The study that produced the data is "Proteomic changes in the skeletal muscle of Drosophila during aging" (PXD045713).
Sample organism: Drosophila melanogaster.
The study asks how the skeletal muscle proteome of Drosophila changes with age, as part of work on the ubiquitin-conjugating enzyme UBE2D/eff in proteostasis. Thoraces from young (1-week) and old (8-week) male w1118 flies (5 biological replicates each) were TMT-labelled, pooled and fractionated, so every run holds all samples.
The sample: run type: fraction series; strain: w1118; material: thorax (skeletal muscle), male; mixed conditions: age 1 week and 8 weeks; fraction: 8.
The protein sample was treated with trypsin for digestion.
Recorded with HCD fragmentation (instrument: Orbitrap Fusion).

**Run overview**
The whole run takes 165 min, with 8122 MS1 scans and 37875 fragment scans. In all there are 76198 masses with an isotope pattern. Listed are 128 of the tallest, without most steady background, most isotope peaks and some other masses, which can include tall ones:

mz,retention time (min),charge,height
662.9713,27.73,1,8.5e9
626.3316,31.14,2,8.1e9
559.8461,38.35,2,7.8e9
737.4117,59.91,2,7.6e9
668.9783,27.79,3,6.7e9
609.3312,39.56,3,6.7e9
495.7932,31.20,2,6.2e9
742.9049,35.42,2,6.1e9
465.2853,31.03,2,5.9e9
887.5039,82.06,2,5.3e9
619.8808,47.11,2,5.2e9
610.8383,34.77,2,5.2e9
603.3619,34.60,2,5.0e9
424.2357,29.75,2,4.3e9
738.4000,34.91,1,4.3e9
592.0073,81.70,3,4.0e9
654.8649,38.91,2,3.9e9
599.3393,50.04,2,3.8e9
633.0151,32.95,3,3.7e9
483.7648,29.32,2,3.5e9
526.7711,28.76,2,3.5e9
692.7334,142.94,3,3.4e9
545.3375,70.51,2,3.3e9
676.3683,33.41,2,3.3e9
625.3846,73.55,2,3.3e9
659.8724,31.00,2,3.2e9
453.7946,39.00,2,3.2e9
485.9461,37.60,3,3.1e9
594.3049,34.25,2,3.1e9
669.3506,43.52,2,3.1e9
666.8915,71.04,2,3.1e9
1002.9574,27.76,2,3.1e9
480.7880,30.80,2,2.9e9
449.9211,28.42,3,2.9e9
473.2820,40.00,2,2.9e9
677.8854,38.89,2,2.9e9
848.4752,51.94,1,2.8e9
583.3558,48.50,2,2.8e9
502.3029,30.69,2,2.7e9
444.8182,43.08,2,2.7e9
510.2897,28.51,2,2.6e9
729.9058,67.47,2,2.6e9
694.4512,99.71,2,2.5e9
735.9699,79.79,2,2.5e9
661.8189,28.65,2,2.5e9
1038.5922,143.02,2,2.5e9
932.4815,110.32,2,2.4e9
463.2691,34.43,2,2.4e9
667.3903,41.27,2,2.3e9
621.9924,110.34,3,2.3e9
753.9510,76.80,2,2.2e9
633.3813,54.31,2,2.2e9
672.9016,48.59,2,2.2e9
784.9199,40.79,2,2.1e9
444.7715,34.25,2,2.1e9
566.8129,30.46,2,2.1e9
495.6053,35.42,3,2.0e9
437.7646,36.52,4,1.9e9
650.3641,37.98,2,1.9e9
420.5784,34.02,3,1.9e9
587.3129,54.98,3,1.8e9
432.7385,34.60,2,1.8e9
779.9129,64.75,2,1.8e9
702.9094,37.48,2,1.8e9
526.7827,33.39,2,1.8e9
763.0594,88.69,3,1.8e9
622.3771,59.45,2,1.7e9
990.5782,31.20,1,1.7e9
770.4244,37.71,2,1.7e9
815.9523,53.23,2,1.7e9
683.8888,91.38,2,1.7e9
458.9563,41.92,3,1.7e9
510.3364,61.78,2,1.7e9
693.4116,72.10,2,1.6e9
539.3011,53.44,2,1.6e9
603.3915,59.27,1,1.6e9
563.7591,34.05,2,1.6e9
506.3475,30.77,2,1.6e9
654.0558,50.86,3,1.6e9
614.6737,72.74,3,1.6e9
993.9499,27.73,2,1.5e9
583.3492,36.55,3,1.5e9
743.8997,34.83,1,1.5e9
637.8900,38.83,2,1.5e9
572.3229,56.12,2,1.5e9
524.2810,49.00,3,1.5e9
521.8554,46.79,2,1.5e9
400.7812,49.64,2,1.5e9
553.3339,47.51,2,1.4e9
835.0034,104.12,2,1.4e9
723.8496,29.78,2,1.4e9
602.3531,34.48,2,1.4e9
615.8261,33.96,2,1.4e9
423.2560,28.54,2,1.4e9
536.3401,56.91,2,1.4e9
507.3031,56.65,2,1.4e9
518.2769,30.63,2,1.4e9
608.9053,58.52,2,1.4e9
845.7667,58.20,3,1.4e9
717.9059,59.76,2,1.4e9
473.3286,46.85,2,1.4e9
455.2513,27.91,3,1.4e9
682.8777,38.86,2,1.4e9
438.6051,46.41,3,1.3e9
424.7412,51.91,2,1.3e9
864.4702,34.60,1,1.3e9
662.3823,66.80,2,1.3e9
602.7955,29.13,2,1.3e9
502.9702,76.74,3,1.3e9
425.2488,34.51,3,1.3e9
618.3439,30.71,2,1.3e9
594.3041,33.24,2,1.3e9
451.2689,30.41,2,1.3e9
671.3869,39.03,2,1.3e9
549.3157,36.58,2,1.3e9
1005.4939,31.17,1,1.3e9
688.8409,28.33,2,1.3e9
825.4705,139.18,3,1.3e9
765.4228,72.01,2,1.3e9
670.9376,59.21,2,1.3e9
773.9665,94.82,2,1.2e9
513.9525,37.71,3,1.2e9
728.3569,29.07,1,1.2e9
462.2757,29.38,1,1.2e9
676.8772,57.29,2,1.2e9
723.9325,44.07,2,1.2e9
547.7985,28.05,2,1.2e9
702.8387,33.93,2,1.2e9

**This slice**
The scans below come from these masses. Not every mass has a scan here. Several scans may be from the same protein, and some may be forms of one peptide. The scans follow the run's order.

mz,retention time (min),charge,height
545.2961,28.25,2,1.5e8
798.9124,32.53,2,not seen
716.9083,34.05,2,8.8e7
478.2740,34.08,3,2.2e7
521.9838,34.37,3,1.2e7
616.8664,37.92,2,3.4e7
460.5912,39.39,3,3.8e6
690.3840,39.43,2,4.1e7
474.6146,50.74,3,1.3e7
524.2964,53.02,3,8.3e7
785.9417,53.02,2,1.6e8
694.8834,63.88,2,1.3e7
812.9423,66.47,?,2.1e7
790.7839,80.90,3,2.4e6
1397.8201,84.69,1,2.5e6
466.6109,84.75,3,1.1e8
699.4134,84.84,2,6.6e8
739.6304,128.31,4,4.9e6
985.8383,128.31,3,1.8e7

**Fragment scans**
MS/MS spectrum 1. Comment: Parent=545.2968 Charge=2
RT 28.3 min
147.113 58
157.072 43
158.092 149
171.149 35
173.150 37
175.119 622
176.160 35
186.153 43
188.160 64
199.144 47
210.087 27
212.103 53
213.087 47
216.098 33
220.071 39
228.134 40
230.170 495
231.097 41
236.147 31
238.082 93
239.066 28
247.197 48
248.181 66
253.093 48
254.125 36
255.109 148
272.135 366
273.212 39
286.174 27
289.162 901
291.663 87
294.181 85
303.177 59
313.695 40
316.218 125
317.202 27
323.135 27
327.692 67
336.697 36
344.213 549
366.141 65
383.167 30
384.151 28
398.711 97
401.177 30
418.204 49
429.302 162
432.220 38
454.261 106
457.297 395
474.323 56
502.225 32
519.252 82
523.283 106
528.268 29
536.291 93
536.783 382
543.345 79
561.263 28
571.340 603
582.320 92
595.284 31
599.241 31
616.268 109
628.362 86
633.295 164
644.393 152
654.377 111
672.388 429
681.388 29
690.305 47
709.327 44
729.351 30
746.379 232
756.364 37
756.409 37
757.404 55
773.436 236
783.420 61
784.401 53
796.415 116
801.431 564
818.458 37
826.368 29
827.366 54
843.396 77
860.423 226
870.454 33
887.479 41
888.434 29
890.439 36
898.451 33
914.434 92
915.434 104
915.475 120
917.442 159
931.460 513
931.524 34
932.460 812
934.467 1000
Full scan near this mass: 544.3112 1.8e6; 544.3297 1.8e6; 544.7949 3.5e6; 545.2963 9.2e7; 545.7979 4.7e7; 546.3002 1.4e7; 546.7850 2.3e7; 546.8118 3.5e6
Annotation: y1-NH3 (158.092); y1 (175.119); int(TE-H2O) (213.087); int(NT) (216.098); int(LN) (228.134); cleaved tag (230.170); int(TE) (231.097); y2-NH3 (272.135); y2 (289.162); a1 (316.218); b1 (344.213); y3-NH3 (401.177); y3 (418.204); a2 (429.302); b2 (457.297); y4-NH3 (502.225); y4 (519.252); prec-H2O^2 (536.291); prec-NH3^2 (536.783); a3 (543.345); b3 (571.340); y5-NH3 (616.268); y5 (633.295); a4 (644.393); b4-H2O (654.377); b4 (672.388); y6-NH3 (729.351); y6 (746.379); a5 (773.436); b5-H2O (783.420); b5-NH3 (784.401); b5 (801.431); a6 (887.479); b6-NH3 (898.451); b6 (915.475)
Sequences that fit:
1) [TMT6plex]-NLNTENR, 0.99
Protein: Muscle-specific protein 300 kDa (Msp300, M9MRD1)

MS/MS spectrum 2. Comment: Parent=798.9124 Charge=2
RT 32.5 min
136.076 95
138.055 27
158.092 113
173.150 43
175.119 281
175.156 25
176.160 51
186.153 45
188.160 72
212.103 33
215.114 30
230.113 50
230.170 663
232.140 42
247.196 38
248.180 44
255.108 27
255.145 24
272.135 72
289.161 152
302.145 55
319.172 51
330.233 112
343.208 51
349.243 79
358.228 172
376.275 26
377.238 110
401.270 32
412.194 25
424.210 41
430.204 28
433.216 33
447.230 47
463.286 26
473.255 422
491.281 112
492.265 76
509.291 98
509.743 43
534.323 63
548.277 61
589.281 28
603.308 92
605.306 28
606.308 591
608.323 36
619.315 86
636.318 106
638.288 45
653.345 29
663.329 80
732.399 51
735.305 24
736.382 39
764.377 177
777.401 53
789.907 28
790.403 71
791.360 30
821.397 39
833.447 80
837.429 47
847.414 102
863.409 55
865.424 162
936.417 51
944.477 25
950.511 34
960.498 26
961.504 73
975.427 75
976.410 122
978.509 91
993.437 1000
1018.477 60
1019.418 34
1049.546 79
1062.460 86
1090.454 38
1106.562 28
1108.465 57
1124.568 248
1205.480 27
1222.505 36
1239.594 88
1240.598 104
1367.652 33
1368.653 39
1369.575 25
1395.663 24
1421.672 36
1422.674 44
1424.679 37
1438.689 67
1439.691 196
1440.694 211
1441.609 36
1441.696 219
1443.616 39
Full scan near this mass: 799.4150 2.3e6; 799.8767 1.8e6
Annotation: imm Y (136.076); y1-NH3 (158.092); y1 (175.119); y2-NH3 (215.114); cleaved tag (230.170); y2 (232.140); y3-NH3 (302.145); y3 (319.172); a1 (330.233); b1 (358.228); y4-NH3 (430.204); y4 (447.230); b2 (473.255); y5 (548.277); a3 (608.323); y6 (619.315); b3 (636.318); y7 (732.399); a4 (736.382); b4 (764.377); prec-H2O^2 (789.907); prec-NH3^2 (790.403); y8 (833.447); a5 (837.429); b5-H2O (847.414); b5 (865.424); y9-NH3 (944.477); a6 (950.511); b6-H2O (960.498); y9 (961.504); b6 (978.509); b7 (1049.546); y10-H2O (1106.562); y10 (1124.568); y11 (1239.594); y11 13C (1240.598)
Sequences that fit:
1) [TMT6plex]-QDYQTLATQSGR, 0.99
Protein: Muscle-specific protein 300 kDa (Msp300, M9MRD1)

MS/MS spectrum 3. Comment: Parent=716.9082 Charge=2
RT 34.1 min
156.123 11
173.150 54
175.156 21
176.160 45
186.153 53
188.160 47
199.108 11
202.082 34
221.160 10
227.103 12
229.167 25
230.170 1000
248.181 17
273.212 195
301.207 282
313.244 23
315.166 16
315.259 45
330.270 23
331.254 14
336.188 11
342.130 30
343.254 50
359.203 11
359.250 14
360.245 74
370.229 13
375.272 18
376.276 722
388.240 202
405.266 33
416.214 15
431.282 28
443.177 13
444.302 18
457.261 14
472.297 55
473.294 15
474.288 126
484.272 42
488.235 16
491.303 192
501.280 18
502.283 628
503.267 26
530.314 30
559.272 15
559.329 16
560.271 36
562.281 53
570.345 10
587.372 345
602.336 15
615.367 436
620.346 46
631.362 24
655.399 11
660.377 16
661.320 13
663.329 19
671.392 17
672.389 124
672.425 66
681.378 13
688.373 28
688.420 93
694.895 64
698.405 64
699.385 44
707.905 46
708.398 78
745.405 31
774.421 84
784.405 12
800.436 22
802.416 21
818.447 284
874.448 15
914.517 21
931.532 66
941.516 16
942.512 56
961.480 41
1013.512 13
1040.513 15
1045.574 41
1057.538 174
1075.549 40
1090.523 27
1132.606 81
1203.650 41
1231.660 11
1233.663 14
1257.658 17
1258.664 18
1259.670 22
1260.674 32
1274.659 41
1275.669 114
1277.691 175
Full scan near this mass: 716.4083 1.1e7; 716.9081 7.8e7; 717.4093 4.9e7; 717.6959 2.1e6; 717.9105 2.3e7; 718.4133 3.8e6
Annotation: int(TP) (199.108); int(SN) (202.082); int(PE) (227.103); cleaved tag (230.170); a1 (273.212); b1 (301.207); int(SNI) (315.166); int(PED) (342.130); y4^2 (359.203); y1-NH3 (359.250); a2 (360.245); b2-H2O (370.229); y1 (376.276); b2 (388.240); int(SNIT) (416.214); int(TPED) (443.177); y6-H2O^2 (457.261); y2-H2O (473.294); a3 (474.288); b3-H2O (484.272); y2 (491.303); b3 (502.283); a4 (587.372); y3-H2O (602.336); b4 (615.367); y3 (620.346); b5-H2O (698.405); b5-NH3 (699.385); prec-H2O^2 (707.905); prec-NH3^2 (708.398); y5-H2O (800.436); y5 (818.447); a7 (914.517); y6 (931.532); b7 (942.512); b8-NH3 (1040.513); y7 (1045.574); b8 (1057.538); y8 (1132.606)
Sequences that fit:
1) [TMT6plex]-ASNITPEDK[TMT6plex], 0.99
Protein: Muscle-specific protein 300 kDa (Msp300, M9MRD1)

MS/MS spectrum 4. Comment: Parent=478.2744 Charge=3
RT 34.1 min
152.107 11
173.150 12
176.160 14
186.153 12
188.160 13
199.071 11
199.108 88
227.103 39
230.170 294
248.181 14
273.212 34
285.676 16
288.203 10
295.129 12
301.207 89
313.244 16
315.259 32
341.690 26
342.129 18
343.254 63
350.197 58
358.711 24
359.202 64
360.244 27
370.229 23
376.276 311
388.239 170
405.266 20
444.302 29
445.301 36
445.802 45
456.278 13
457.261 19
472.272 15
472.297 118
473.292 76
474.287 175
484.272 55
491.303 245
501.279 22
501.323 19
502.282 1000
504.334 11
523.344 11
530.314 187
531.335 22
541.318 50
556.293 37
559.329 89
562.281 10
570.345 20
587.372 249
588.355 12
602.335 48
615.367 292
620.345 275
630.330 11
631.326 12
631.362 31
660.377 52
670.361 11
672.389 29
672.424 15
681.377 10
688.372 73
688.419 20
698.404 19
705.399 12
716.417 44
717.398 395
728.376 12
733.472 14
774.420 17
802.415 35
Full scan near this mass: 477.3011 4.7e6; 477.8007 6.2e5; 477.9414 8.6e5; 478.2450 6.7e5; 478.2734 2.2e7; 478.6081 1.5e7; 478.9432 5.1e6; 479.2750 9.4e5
Same neutral mass as scan 3, in a different charge state and at about the same time. The peaks in common include that scan's b1, b2, b3, b4, y1, y2, y3 and y4^2.
Annotation: int(TP) (199.108); int(PE) (227.103); cleaved tag (230.170); a1 (273.212); b1 (301.207); int(PED) (342.129); y4-H2O^2 (350.197); y4^2 (359.202); a2 (360.244); b2-H2O (370.229); y1 (376.276); b2 (388.239); y6-H2O^2 (457.261); prec-H2O^3 (472.272); y2-H2O (473.292); a3 (474.287); b3-H2O (484.272); y2 (491.303); b3 (502.282); a4 (587.372); y3-H2O (602.335); b4 (615.367); y3 (620.345); a5 (688.419); b5-H2O (698.404); b5 (716.417); y4 (717.398)
Sequences that fit:
1) [TMT6plex]-ASNITPEDK[TMT6plex], 0.99
Protein: Muscle-specific protein 300 kDa (Msp300, M9MRD1)

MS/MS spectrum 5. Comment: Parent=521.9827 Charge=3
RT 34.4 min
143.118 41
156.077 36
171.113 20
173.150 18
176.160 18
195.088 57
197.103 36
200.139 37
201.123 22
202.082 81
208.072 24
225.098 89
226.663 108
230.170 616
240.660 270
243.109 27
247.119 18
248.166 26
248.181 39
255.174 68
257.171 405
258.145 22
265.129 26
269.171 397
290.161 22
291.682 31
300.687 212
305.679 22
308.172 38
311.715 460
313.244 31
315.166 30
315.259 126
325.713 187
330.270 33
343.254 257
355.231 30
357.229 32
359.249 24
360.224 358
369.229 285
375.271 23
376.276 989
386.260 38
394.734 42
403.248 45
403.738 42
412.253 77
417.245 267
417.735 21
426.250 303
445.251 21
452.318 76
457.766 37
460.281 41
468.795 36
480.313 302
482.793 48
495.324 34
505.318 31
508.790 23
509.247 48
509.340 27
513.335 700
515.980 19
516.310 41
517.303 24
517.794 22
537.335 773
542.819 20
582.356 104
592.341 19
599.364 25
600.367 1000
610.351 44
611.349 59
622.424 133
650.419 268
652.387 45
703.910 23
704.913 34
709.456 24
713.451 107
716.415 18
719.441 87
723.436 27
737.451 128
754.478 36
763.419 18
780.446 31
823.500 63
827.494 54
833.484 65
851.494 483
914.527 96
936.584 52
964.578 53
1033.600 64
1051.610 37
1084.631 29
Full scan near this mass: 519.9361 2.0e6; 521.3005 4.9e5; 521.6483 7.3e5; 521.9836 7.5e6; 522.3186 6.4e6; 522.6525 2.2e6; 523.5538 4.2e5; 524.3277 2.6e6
Annotation: int(GI-CO) (143.118); int(GI) (171.113); int(HG) (195.088); int(SH-CO) (197.103); int(IS) (201.123); int(SN) (202.082); int(SH) (225.098); cleaved tag (230.170); b2^2 (240.660); y2^2 (257.171); int(GIS) (258.145); b3^2 (269.171); y3-H2O^2 (291.682); y3^2 (300.687); int(HGI) (308.172); int(ISN) (315.166); a1 (315.259); b4^2 (325.713); b1 (343.254); y4^2 (357.229); y1-NH3 (359.249); b5-H2O^2 (360.224); b5^2 (369.229); y1 (376.276); b6-H2O^2 (417.245); b6-NH3^2 (417.735); b6^2 (426.250); a2 (452.318); y6^2 (457.766); b2 (480.313); b7^2 (482.793); y2-H2O (495.324); a3 (509.340); y2 (513.335); prec-H2O^3 (515.980); prec-NH3^3 (516.310); b8-H2O^2 (517.303); b8-NH3^2 (517.794); b3 (537.335); y8^2 (542.819); y3-H2O (582.356); y3 (600.367); y9^2 (611.349); a4 (622.424); b4 (650.419); a5 (709.456); y4 (713.451); b5-H2O (719.441); b5 (737.451); a6 (823.500); y5 (827.494); b6-H2O (833.484); b6 (851.494); y6 (914.527); a7 (936.584); b7 (964.578); b8-H2O (1033.600); b8 (1051.610); y8 (1084.631)
Sequences that fit:
1) [TMT6plex]-LHGISNISHK[TMT6plex], 0.99
Protein: Muscle-specific protein 300 kDa (Msp300, M9MRD1)

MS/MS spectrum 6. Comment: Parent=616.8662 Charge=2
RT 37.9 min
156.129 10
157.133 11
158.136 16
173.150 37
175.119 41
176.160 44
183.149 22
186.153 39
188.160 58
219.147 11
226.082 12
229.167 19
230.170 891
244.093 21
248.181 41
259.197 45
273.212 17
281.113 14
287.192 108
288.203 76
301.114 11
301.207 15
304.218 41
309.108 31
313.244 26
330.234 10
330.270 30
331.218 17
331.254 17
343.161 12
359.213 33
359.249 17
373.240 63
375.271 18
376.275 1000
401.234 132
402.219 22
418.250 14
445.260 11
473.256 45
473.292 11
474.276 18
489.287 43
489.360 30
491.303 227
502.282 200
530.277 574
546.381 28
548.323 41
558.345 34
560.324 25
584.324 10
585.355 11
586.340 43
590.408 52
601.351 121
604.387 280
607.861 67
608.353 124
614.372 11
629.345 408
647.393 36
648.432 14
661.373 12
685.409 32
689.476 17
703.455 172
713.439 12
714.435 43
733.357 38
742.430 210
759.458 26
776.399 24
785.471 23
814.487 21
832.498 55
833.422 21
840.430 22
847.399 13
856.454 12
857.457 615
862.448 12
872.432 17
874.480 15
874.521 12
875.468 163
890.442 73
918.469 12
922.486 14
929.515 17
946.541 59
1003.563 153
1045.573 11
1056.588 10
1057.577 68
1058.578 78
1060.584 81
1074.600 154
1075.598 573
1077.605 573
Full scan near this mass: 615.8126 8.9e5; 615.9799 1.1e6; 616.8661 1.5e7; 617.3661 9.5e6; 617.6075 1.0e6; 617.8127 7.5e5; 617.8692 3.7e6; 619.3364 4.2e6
Annotation: int(NE-H2O) (226.082); cleaved tag (230.170); int(NE) (244.093); a1 (259.197); b1 (287.192); int(NEV) (343.161); y1-NH3 (359.249); a2 (373.240); y1 (376.275); b2 (401.234); y2-H2O (473.292); y2-NH3 (474.276); y2 (491.303); a3 (502.282); b3 (530.277); a4 (601.351); y3 (604.387); prec-H2O^2 (607.861); prec-NH3^2 (608.353); b4 (629.345); y4 (703.455); a5 (714.435); b5 (742.430); y5-H2O (814.487); y5 (832.498); b6-NH3 (840.430); b6 (857.457); y6-NH3 (929.515); y6 (946.541)
Sequences that fit:
1) [TMT6plex]-GNEVLDK[TMT6plex], 0.95
Protein: Muscle-specific protein 300 kDa (Msp300, M9MRD1)

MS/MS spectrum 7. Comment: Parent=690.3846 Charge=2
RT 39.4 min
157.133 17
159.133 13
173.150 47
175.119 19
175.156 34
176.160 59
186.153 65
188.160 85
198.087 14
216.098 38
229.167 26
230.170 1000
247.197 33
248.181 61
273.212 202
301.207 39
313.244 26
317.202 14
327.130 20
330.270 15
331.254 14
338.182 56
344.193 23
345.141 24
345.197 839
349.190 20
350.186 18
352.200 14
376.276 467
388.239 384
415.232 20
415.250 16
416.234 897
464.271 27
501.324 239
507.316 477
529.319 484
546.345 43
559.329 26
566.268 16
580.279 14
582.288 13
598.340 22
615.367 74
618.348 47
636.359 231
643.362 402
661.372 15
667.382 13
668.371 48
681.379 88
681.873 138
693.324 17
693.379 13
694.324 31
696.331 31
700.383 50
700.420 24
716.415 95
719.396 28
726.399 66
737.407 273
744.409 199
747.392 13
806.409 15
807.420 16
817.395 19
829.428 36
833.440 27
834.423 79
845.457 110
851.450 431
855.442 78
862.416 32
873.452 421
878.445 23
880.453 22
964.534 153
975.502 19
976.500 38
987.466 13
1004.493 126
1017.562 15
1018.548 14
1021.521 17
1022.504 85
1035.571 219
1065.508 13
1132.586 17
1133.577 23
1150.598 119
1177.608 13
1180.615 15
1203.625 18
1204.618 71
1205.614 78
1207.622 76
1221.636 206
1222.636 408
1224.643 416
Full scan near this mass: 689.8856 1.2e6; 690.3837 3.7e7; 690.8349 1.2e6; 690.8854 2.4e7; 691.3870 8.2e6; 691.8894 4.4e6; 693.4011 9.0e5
Annotation: int(NT-H2O) (198.087); int(NT) (216.098); cleaved tag (230.170); a1 (317.202); int(NTE-H2O) (327.130); int(NTE) (345.141); b1 (345.197); y1 (376.276); a2 (388.239); b2 (416.234); a3 (501.324); y2 (507.316); b3 (529.319); a4 (615.367); y3-H2O (618.348); y3 (636.359); b4 (643.362); prec-H2O^2 (681.379); prec-NH3^2 (681.873); a5 (716.415); y4-H2O (719.396); b5-H2O (726.399); y4 (737.407); b5 (744.409); y5-H2O (833.440); y5-NH3 (834.423); a6 (845.457); y5 (851.450); b6-H2O (855.442); b6 (873.452); y6 (964.534); a7 (976.500); b7-NH3 (987.466); b7 (1004.493); y7-H2O (1017.562); y7-NH3 (1018.548); y7 (1035.571)
Sequences that fit:
1) [TMT6plex]-DAINTEMK[TMT6plex], 0.99
Protein: Muscle-specific protein 300 kDa (Msp300, M9MRD1)

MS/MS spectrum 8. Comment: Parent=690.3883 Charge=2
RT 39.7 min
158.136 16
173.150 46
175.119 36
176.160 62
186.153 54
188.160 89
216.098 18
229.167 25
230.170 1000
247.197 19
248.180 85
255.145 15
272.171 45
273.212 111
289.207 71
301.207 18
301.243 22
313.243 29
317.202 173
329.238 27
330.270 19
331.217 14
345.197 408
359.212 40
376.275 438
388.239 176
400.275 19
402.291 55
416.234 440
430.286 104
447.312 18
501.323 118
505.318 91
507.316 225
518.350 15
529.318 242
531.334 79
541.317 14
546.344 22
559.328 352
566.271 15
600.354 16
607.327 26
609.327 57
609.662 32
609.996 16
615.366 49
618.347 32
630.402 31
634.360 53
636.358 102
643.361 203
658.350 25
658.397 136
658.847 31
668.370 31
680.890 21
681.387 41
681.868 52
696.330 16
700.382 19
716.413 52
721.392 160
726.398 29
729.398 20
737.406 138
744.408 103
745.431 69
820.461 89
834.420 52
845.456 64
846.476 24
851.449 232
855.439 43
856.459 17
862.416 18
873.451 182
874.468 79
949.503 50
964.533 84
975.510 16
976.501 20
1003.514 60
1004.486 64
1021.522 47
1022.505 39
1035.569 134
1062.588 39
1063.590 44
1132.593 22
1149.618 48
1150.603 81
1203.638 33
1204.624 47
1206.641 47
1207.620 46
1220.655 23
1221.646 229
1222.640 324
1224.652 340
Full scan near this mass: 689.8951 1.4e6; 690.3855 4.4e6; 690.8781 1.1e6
The same precursor as scan 7 and at about the same time. Shared peaks include scan 7's b7, y1, y2, y3, y4, y5, y6 and y7.
Annotation: int(NT) (216.098); cleaved tag (230.170); a1 (317.202); b1 (345.197); y1 (376.275); a2 (388.239); b2 (416.234); a3 (501.323); y2 (507.316); b3 (529.318); a4 (615.366); y3-H2O (618.347); y3 (636.358); b4 (643.361); prec-NH3^2 (681.868); a5 (716.413); b5-H2O (726.398); y4 (737.406); b5 (744.408); y5-NH3 (834.420); a6 (845.456); y5 (851.449); b6-H2O (855.439); b6 (873.451); y6 (964.533); a7 (976.501); b7 (1004.486); y7 (1035.569)
Sequences that fit:
1) [TMT6plex]-DAINTEMK[TMT6plex], 0.90
Protein: Muscle-specific protein 300 kDa (Msp300, M9MRD1)
Looks chimeric with: [TMT6plex]-SLEVSEEK[TMT6plex] (2+, m/z 689.89): b2 (430.286); y2 (505.318); b3 (559.328); y3 (634.360); b4 (658.397); y4 (721.392); b5 (745.431); y5 (820.461); b6 (874.468); y6 (949.503); b7 (1003.514); y7 (1062.588)

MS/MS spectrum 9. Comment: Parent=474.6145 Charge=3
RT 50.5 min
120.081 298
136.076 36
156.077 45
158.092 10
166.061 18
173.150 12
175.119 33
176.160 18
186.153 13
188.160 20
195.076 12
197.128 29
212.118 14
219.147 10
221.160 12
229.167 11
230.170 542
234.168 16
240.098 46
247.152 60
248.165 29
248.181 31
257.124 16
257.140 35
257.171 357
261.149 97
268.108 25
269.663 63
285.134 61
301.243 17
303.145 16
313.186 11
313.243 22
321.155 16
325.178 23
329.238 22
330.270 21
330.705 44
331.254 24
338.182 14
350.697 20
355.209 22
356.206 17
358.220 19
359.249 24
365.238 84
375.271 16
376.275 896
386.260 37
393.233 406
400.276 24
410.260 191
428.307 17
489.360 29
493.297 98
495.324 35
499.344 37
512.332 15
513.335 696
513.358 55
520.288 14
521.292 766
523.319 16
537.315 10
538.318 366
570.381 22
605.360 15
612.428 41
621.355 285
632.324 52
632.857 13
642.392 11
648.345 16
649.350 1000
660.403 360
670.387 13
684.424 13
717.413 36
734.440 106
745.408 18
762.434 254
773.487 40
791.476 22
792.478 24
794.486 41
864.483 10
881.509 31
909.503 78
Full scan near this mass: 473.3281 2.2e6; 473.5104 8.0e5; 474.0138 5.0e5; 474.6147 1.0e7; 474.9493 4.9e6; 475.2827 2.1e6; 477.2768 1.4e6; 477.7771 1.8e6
Annotation: imm F (120.081); imm Y (136.076); cleaved tag (230.170); int(QQ) (257.124); int(FH-CO) (257.140); y2^2 (257.171); int(FH) (285.134); y3^2 (330.705); y1-NH3 (359.249); a1 (365.238); y1 (376.275); b1 (393.233); a2 (493.297); y2-H2O (495.324); y2 (513.335); b2 (521.292); a3 (621.355); b3-NH3 (632.324); y3-H2O (642.392); b3 (649.350); y3 (660.403); a4 (734.440); b4-NH3 (745.408); b4 (762.434); y4 (773.487); a5 (881.509); b5 (909.503)
Sequences that fit:
1) [TMT6plex]-YQQIFHK[TMT6plex], 0.99
Protein: Muscle-specific protein 300 kDa (Msp300, M9MRD1)

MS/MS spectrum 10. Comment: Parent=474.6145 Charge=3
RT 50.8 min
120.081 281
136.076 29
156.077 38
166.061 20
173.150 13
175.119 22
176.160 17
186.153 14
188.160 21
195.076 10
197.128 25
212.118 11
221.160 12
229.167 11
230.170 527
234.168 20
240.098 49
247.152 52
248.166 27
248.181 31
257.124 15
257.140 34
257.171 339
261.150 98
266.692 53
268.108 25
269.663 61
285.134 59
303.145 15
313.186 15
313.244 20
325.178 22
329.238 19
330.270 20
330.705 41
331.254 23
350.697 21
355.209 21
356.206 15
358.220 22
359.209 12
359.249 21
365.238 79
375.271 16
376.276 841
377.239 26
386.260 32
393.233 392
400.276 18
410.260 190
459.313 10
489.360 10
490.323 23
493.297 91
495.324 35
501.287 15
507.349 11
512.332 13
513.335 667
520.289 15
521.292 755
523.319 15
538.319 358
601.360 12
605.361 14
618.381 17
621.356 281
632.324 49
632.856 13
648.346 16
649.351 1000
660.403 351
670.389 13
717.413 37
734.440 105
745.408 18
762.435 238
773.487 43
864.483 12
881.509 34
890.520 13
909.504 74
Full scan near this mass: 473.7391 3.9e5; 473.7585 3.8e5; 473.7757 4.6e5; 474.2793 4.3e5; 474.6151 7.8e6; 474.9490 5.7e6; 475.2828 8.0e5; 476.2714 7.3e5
Same precursor as scan 9 and at about the same time. Shared peaks include that scan's b4, b5, y1, y2, y2^2, y3, y3^2 and y4.
Annotation: imm F (120.081); imm Y (136.076); cleaved tag (230.170); int(QQ) (257.124); int(FH-CO) (257.140); y2^2 (257.171); int(FH) (285.134); y3^2 (330.705); y1-NH3 (359.249); a1 (365.238); y1 (376.276); b1 (393.233); a2 (493.297); y2-H2O (495.324); y2 (513.335); b2 (521.292); a3 (621.356); b3-NH3 (632.324); b3 (649.351); y3 (660.403); a4 (734.440); b4-NH3 (745.408); b4 (762.435); y4 (773.487); a5 (881.509); b5 (909.504)
Sequences that fit:
1) [TMT6plex]-YQQIFHK[TMT6plex], 0.99
Protein: Muscle-specific protein 300 kDa (Msp300, M9MRD1)

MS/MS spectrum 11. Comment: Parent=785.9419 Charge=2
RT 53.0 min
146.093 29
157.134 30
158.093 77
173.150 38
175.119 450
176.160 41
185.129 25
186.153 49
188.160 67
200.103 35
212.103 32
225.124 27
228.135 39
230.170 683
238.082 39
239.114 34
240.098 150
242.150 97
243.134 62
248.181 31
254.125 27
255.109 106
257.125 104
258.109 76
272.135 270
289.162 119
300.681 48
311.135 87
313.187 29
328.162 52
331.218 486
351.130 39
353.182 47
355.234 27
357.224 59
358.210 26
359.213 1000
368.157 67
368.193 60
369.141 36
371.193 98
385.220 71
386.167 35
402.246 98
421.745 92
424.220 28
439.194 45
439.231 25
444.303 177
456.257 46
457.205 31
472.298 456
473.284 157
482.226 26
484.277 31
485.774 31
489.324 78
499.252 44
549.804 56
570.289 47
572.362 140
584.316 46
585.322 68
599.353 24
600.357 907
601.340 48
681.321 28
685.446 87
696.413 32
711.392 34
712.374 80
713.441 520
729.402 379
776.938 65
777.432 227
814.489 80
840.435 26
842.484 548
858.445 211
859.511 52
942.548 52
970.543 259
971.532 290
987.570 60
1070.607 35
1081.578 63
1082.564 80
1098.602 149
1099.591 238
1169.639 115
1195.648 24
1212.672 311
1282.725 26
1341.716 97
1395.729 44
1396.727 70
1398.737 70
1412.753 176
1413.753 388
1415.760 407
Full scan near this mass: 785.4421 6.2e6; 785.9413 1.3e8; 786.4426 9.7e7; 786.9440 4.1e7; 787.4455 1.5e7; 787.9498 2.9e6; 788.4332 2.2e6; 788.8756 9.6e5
Annotation: int(AL-CO) (157.134); y1-NH3 (158.093); y1 (175.119); int(AL) (185.129); int(QA) (200.103); int(LE-H2O) (225.124); int(LN) (228.135); cleaved tag (230.170); int(EQ-H2O) (240.098); int(LQ) (242.150); int(LE) (243.134); int(QQ) (257.125); int(EQ) (258.109); y2-NH3 (272.135); y2 (289.162); int(QAL) (313.187); int(QQA) (328.162); a1 (331.218); int(QLE-H2O) (353.182); int(LQL) (355.234); b1 (359.213); int(EQQ-H2O) (368.157); int(QLE) (371.193); y3-NH3 (385.220); int(EQQ) (386.167); y3 (402.246); a2 (444.303); y4-NH3 (456.257); int(EQQA) (457.205); b2 (472.298); y4 (473.284); int(LQLE) (484.277); int(QLEQ) (499.252); a3 (572.362); y5-NH3 (584.316); b3 (600.357); y5 (601.340); a4 (685.446); b4-NH3 (696.413); y6-NH3 (712.374); b4 (713.441); y6 (729.402); prec-H2O^2 (776.938); prec-NH3^2 (777.432); a5 (814.489); y7-H2O (840.435); b5 (842.484); y7 (858.445); a6 (942.548); b6 (970.543); y8 (971.532); a7 (1070.607); b7-NH3 (1081.578); y9-NH3 (1082.564); b7 (1098.602); y9 (1099.591); b8 (1169.639); y10-NH3 (1195.648); y10 (1212.672); b9 (1282.725)
Sequences that fit:
1) [TMT6plex]-ELQLEQQALNR, 0.99
Protein: Muscle-specific protein 300 kDa (Msp300, M9MRD1)

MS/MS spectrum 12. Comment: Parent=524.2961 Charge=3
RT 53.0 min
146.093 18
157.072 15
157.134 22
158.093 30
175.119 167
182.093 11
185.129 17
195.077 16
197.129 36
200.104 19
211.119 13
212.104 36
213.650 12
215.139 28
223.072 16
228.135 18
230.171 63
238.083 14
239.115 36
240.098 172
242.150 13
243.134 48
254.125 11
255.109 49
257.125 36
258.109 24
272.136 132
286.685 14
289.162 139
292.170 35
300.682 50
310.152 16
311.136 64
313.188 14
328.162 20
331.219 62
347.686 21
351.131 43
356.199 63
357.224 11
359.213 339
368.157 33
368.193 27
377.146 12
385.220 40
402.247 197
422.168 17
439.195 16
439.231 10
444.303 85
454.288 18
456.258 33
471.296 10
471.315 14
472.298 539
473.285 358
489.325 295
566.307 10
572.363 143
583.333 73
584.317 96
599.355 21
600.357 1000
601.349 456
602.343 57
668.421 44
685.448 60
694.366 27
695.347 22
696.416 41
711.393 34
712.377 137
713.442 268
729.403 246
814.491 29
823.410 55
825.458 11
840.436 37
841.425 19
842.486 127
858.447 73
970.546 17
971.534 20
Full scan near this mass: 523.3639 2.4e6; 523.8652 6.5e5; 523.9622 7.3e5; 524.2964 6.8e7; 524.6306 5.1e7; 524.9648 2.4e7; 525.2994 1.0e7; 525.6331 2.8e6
Same neutral mass as scan 11, in a different charge state and at about the same time. The peaks in common include that scan's y1, y2, y3, y4, y5, y6, y7 and y8.
Annotation: int(AL-CO) (157.134); y1-NH3 (158.093); y1 (175.119); int(AL) (185.129); int(QA) (200.104); int(LE-CO) (215.139); int(LN) (228.135); cleaved tag (230.171); int(EQ-H2O) (240.098); int(LQ) (242.150); int(LE) (243.134); int(QQ) (257.125); int(EQ) (258.109); y2-NH3 (272.136); y2 (289.162); int(QAL) (313.188); int(QQA) (328.162); a1 (331.219); b1 (359.213); y3-NH3 (385.220); y3 (402.247); a2 (444.303); b2-H2O (454.288); y4-NH3 (456.258); b2 (472.298); y4 (473.285); a3 (572.363); b3-NH3 (583.333); y5-NH3 (584.317); b3 (600.357); y5 (601.349); a4 (685.448); b4-NH3 (696.416); y6-NH3 (712.377); b4 (713.442); y6 (729.403); a5 (814.491); b5-NH3 (825.458); y7-H2O (840.436); y7-NH3 (841.425); b5 (842.486); y7 (858.447); b6 (970.546); y8 (971.534)
Sequences that fit:
1) [TMT6plex]-ELQLEQQALNR, 0.99
Protein: Muscle-specific protein 300 kDa (Msp300, M9MRD1)

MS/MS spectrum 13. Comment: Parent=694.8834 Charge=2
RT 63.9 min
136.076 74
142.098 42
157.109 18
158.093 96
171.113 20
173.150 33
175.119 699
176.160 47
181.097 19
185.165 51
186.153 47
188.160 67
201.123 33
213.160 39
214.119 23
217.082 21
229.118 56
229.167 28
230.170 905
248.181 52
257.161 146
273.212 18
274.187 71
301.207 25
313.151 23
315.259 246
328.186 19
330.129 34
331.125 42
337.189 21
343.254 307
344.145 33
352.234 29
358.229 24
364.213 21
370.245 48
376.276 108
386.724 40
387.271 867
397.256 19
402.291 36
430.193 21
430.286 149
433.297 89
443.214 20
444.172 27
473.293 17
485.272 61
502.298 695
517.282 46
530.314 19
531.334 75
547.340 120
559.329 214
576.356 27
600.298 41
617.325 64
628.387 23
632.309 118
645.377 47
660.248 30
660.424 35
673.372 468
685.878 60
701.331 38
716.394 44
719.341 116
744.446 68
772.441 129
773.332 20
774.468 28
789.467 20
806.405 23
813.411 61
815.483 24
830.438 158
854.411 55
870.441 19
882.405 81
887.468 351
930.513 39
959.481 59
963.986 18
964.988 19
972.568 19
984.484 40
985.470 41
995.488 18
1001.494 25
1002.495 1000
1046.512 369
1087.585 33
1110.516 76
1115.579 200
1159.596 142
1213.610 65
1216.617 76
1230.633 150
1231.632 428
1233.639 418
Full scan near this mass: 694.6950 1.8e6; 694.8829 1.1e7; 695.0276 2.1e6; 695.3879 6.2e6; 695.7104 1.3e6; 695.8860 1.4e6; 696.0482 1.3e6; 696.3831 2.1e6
Annotation: y1-H2O (157.109); y1-NH3 (158.093); y1 (175.119); int(LV-CO) (185.165); int(DL-CO) (201.123); int(LV) (213.160); int(NV) (214.119); int(SE) (217.082); int(DL) (229.118); cleaved tag (230.170); y2-NH3 (257.161); y2 (274.187); a1 (315.259); int(DLV) (328.186); int(VDD) (330.129); int(SEN) (331.125); b1 (343.254); int(DDL) (344.145); y3-NH3 (370.245); y3 (387.271); a2 (402.291); int(SENV) (430.193); b2 (430.286); int(VDDL) (443.214); int(NVDD) (444.172); y4-NH3 (485.272); y4 (502.298); a3 (531.334); b3 (559.329); y5-NH3 (600.298); y5 (617.325); a4 (645.377); b4 (673.372); prec-H2O^2 (685.878); y6 (716.394); a5 (744.446); b5 (772.441); y7-NH3 (813.411); y7 (830.438); b6-NH3 (870.441); b6 (887.468); y8 (959.481); b7-H2O (984.484); b7-NH3 (985.470); b7 (1002.495); y9 (1046.512); a8 (1087.585); b8 (1115.579)
Sequences that fit:
1) [TMT6plex]-LSENVDDLVR, 0.99
Protein: Muscle-specific protein 300 kDa (Msp300, M9MRD1)

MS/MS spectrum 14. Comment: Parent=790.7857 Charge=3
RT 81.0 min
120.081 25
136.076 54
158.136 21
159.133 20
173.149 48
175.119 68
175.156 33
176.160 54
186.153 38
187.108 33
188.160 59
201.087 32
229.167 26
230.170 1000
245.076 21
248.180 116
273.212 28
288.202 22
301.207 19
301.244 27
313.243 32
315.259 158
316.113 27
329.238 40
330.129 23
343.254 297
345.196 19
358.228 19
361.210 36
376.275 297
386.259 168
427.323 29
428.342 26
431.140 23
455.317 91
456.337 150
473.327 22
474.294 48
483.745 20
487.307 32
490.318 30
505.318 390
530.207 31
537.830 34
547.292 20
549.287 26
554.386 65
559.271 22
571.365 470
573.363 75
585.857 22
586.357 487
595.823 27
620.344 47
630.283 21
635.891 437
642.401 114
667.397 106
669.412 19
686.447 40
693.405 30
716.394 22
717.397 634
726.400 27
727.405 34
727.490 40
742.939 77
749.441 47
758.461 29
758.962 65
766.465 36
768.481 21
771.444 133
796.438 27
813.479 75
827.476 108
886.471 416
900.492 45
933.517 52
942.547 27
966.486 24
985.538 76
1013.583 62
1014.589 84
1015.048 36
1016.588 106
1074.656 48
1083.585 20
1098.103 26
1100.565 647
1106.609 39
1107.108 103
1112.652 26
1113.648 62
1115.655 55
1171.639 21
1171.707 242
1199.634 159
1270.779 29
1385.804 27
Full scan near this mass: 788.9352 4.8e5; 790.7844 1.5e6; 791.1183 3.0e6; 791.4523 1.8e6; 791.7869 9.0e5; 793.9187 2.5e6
Annotation: int(AE) (201.087); cleaved tag (230.170); int(ED) (245.076); a1 (315.259); int(DAE) (316.113); int(DVD) (330.129); b1 (343.254); y1 (376.275); int(PK[TMT6plex]-CO) (427.323); a2 (428.342); int(DAED) (431.140); int(PK[TMT6plex]) (455.317); b2 (456.337); y2-H2O (487.307); y2 (505.318); y5^2 (537.830); int(VPK[TMT6plex]) (554.386); b3 (571.365); y6^2 (586.357); y3 (620.344); y7^2 (635.891); b4 (642.401); int(PK[TMT6plex]PD) (667.397); int(DVPK[TMT6plex]) (669.412); y8^2 (693.405); y4 (717.397); y9^2 (742.939); b5 (771.444); int(PK[TMT6plex]PDE) (796.438); b11^2 (827.476); b6 (886.471); y12^2 (900.492); b13^2 (933.517); b7 (985.538); y5 (1074.656); b8 (1100.565); a9 (1171.639); y6 (1171.707); b9 (1199.634); y7 (1270.779); y8 (1385.804)
Sequences that fit:
1) [TMT6plex]-LLDAEDVDVPK[TMT6plex]PDEK[TMT6plex], 0.99
Protein: Muscle-specific protein 300 kDa (Msp300, M9MRD1)

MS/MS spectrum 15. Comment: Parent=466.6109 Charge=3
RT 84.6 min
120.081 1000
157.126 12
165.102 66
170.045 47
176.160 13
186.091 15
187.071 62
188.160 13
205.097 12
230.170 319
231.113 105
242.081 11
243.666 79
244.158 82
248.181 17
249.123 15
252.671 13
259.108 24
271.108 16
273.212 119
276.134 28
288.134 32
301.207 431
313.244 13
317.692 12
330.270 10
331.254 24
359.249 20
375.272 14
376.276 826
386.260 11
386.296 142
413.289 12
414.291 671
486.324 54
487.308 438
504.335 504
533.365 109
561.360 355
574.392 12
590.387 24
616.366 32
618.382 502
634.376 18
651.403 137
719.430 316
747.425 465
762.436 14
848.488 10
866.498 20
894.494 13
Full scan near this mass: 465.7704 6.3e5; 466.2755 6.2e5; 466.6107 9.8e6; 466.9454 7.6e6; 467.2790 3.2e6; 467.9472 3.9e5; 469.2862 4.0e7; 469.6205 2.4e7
Annotation: imm F (120.081); cleaved tag (230.170); y2-NH3^2 (244.158); y2^2 (252.671); int(FQ) (276.134); y3-NH3^2 (317.692); y1-NH3 (359.249); y1 (376.276); y2-H2O (486.324); y2-NH3 (487.308); y2 (504.335); a3 (590.387); b3 (618.382); y3-NH3 (634.376); y3 (651.403); a4 (719.430); b4 (747.425); y4-H2O (762.436); a5 (866.498); b5 (894.494)
Sequences that fit:
1) [TMT6plex]-IFQEFQK[TMT6plex], 0.90
Protein: Muscle-specific protein 300 kDa (Msp300, M9MRD1)

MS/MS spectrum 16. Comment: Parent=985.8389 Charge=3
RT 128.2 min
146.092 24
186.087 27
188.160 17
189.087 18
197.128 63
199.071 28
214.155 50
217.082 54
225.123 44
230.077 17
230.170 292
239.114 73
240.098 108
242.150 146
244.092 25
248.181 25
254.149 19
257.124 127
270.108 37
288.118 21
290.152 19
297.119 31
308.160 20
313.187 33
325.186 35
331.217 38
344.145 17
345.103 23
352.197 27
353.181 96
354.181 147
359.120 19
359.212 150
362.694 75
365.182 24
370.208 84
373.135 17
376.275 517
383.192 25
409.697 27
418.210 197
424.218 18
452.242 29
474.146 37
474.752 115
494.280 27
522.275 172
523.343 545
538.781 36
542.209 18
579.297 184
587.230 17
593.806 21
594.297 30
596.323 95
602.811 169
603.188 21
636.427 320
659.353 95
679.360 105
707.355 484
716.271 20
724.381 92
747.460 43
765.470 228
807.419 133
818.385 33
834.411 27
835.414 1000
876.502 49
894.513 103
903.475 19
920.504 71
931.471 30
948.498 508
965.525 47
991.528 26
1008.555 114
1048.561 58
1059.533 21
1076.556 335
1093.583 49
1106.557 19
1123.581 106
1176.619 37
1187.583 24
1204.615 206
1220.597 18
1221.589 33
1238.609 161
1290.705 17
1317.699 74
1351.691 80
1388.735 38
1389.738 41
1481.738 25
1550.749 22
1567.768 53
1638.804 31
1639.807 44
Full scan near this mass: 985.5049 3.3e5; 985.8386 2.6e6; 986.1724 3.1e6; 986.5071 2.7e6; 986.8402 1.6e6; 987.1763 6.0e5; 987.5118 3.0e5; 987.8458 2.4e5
Annotation: int(GQ) (186.087); int(SE-CO) (189.087); int(SE-H2O) (199.071); int(QL-CO) (214.155); int(SE) (217.082); int(DN) (230.077); cleaved tag (230.170); int(QL) (242.150); int(NE) (244.092); int(QQ) (257.124); int(ASE-H2O) (270.108); int(ASE) (288.118); int(QLA) (313.187); a1 (331.217); int(IDD) (344.145); int(DDN) (345.103); int(DNE) (359.120); b1 (359.212); int(QQL) (370.208); int(NEE) (373.135); y1 (376.275); int(DDNE) (474.146); a2 (494.280); b2 (522.275); y2 (523.343); b3 (579.297); y3 (636.427); a4 (679.360); b4 (707.355); y4-H2O (747.460); y4 (765.470); a5 (807.419); b5-NH3 (818.385); b5 (835.414); y5-H2O (876.502); y5 (894.513); a6 (920.504); b6-NH3 (931.471); b6 (948.498); y6-NH3 (991.528); y6 (1008.555); a7 (1048.561); b7-NH3 (1059.533); b7 (1076.556); y7-NH3 (1106.557); y7 (1123.581); a8 (1176.619); b8-NH3 (1187.583); b8 (1204.615); y8-H2O (1220.597); y8-NH3 (1221.589); y8 (1238.609); b9 (1317.699); y9 (1351.691); b10 (1388.735); b10 13C (1389.738); y11-NH3 (1550.749); y11 (1567.768); y12 (1638.804); y12 13C (1639.807)
Sequences that fit:
1) [TMT6plex]-EYGQQLQQLASEIDDNEELFK[TMT6plex], 0.99
Protein: Muscle-specific protein 300 kDa (Msp300, M9MRD1)

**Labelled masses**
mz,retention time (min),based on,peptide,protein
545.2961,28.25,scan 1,[TMT6plex]-NLNTENR,Msp300
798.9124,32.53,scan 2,[TMT6plex]-QDYQTLATQSGR,Msp300
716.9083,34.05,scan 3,[TMT6plex]-ASNITPEDK[TMT6plex],Msp300
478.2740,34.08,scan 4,[TMT6plex]-ASNITPEDK[TMT6plex],Msp300
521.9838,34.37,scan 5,[TMT6plex]-LHGISNISHK[TMT6plex],Msp300
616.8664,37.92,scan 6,[TMT6plex]-GNEVLDK[TMT6plex],Msp300
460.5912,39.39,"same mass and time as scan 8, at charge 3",[TMT6plex]-DAINTEMK[TMT6plex],Msp300
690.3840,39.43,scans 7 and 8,[TMT6plex]-DAINTEMK[TMT6plex],Msp300
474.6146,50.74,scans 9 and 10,[TMT6plex]-YQQIFHK[TMT6plex],Msp300
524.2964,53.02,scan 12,[TMT6plex]-ELQLEQQALNR,Msp300
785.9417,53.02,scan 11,[TMT6plex]-ELQLEQQALNR,Msp300
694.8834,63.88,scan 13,[TMT6plex]-LSENVDDLVR,Msp300
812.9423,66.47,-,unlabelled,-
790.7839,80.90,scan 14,[TMT6plex]-LLDAEDVDVPK[TMT6plex]PDEK[TMT6plex],Msp300
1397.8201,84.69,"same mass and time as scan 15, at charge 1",[TMT6plex]-IFQEFQK[TMT6plex],Msp300
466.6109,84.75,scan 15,[TMT6plex]-IFQEFQK[TMT6plex],Msp300
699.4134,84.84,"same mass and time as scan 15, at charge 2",[TMT6plex]-IFQEFQK[TMT6plex],Msp300
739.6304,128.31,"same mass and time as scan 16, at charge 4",[TMT6plex]-EYGQQLQQLASEIDDNEELFK[TMT6plex],Msp300
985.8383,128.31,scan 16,[TMT6plex]-EYGQQLQQLASEIDDNEELFK[TMT6plex],Msp300

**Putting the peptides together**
- Scans 1, 2, 3, 4, 5, 6, 7, 8, 9, 10, 11, 12, 13, 14, 15 and 16: 12 peptides of Muscle-specific protein 300 kDa (Msp300, M9MRD1). These scans cover residues 577-588, 854-868, 1131-1137, 1325-1345, 1622-1632, 2199-2208, 3930-3936, 4903-4909, 5432-5439, 6278-6286, 7008-7014 and 8272-8281 of its 12345 residues.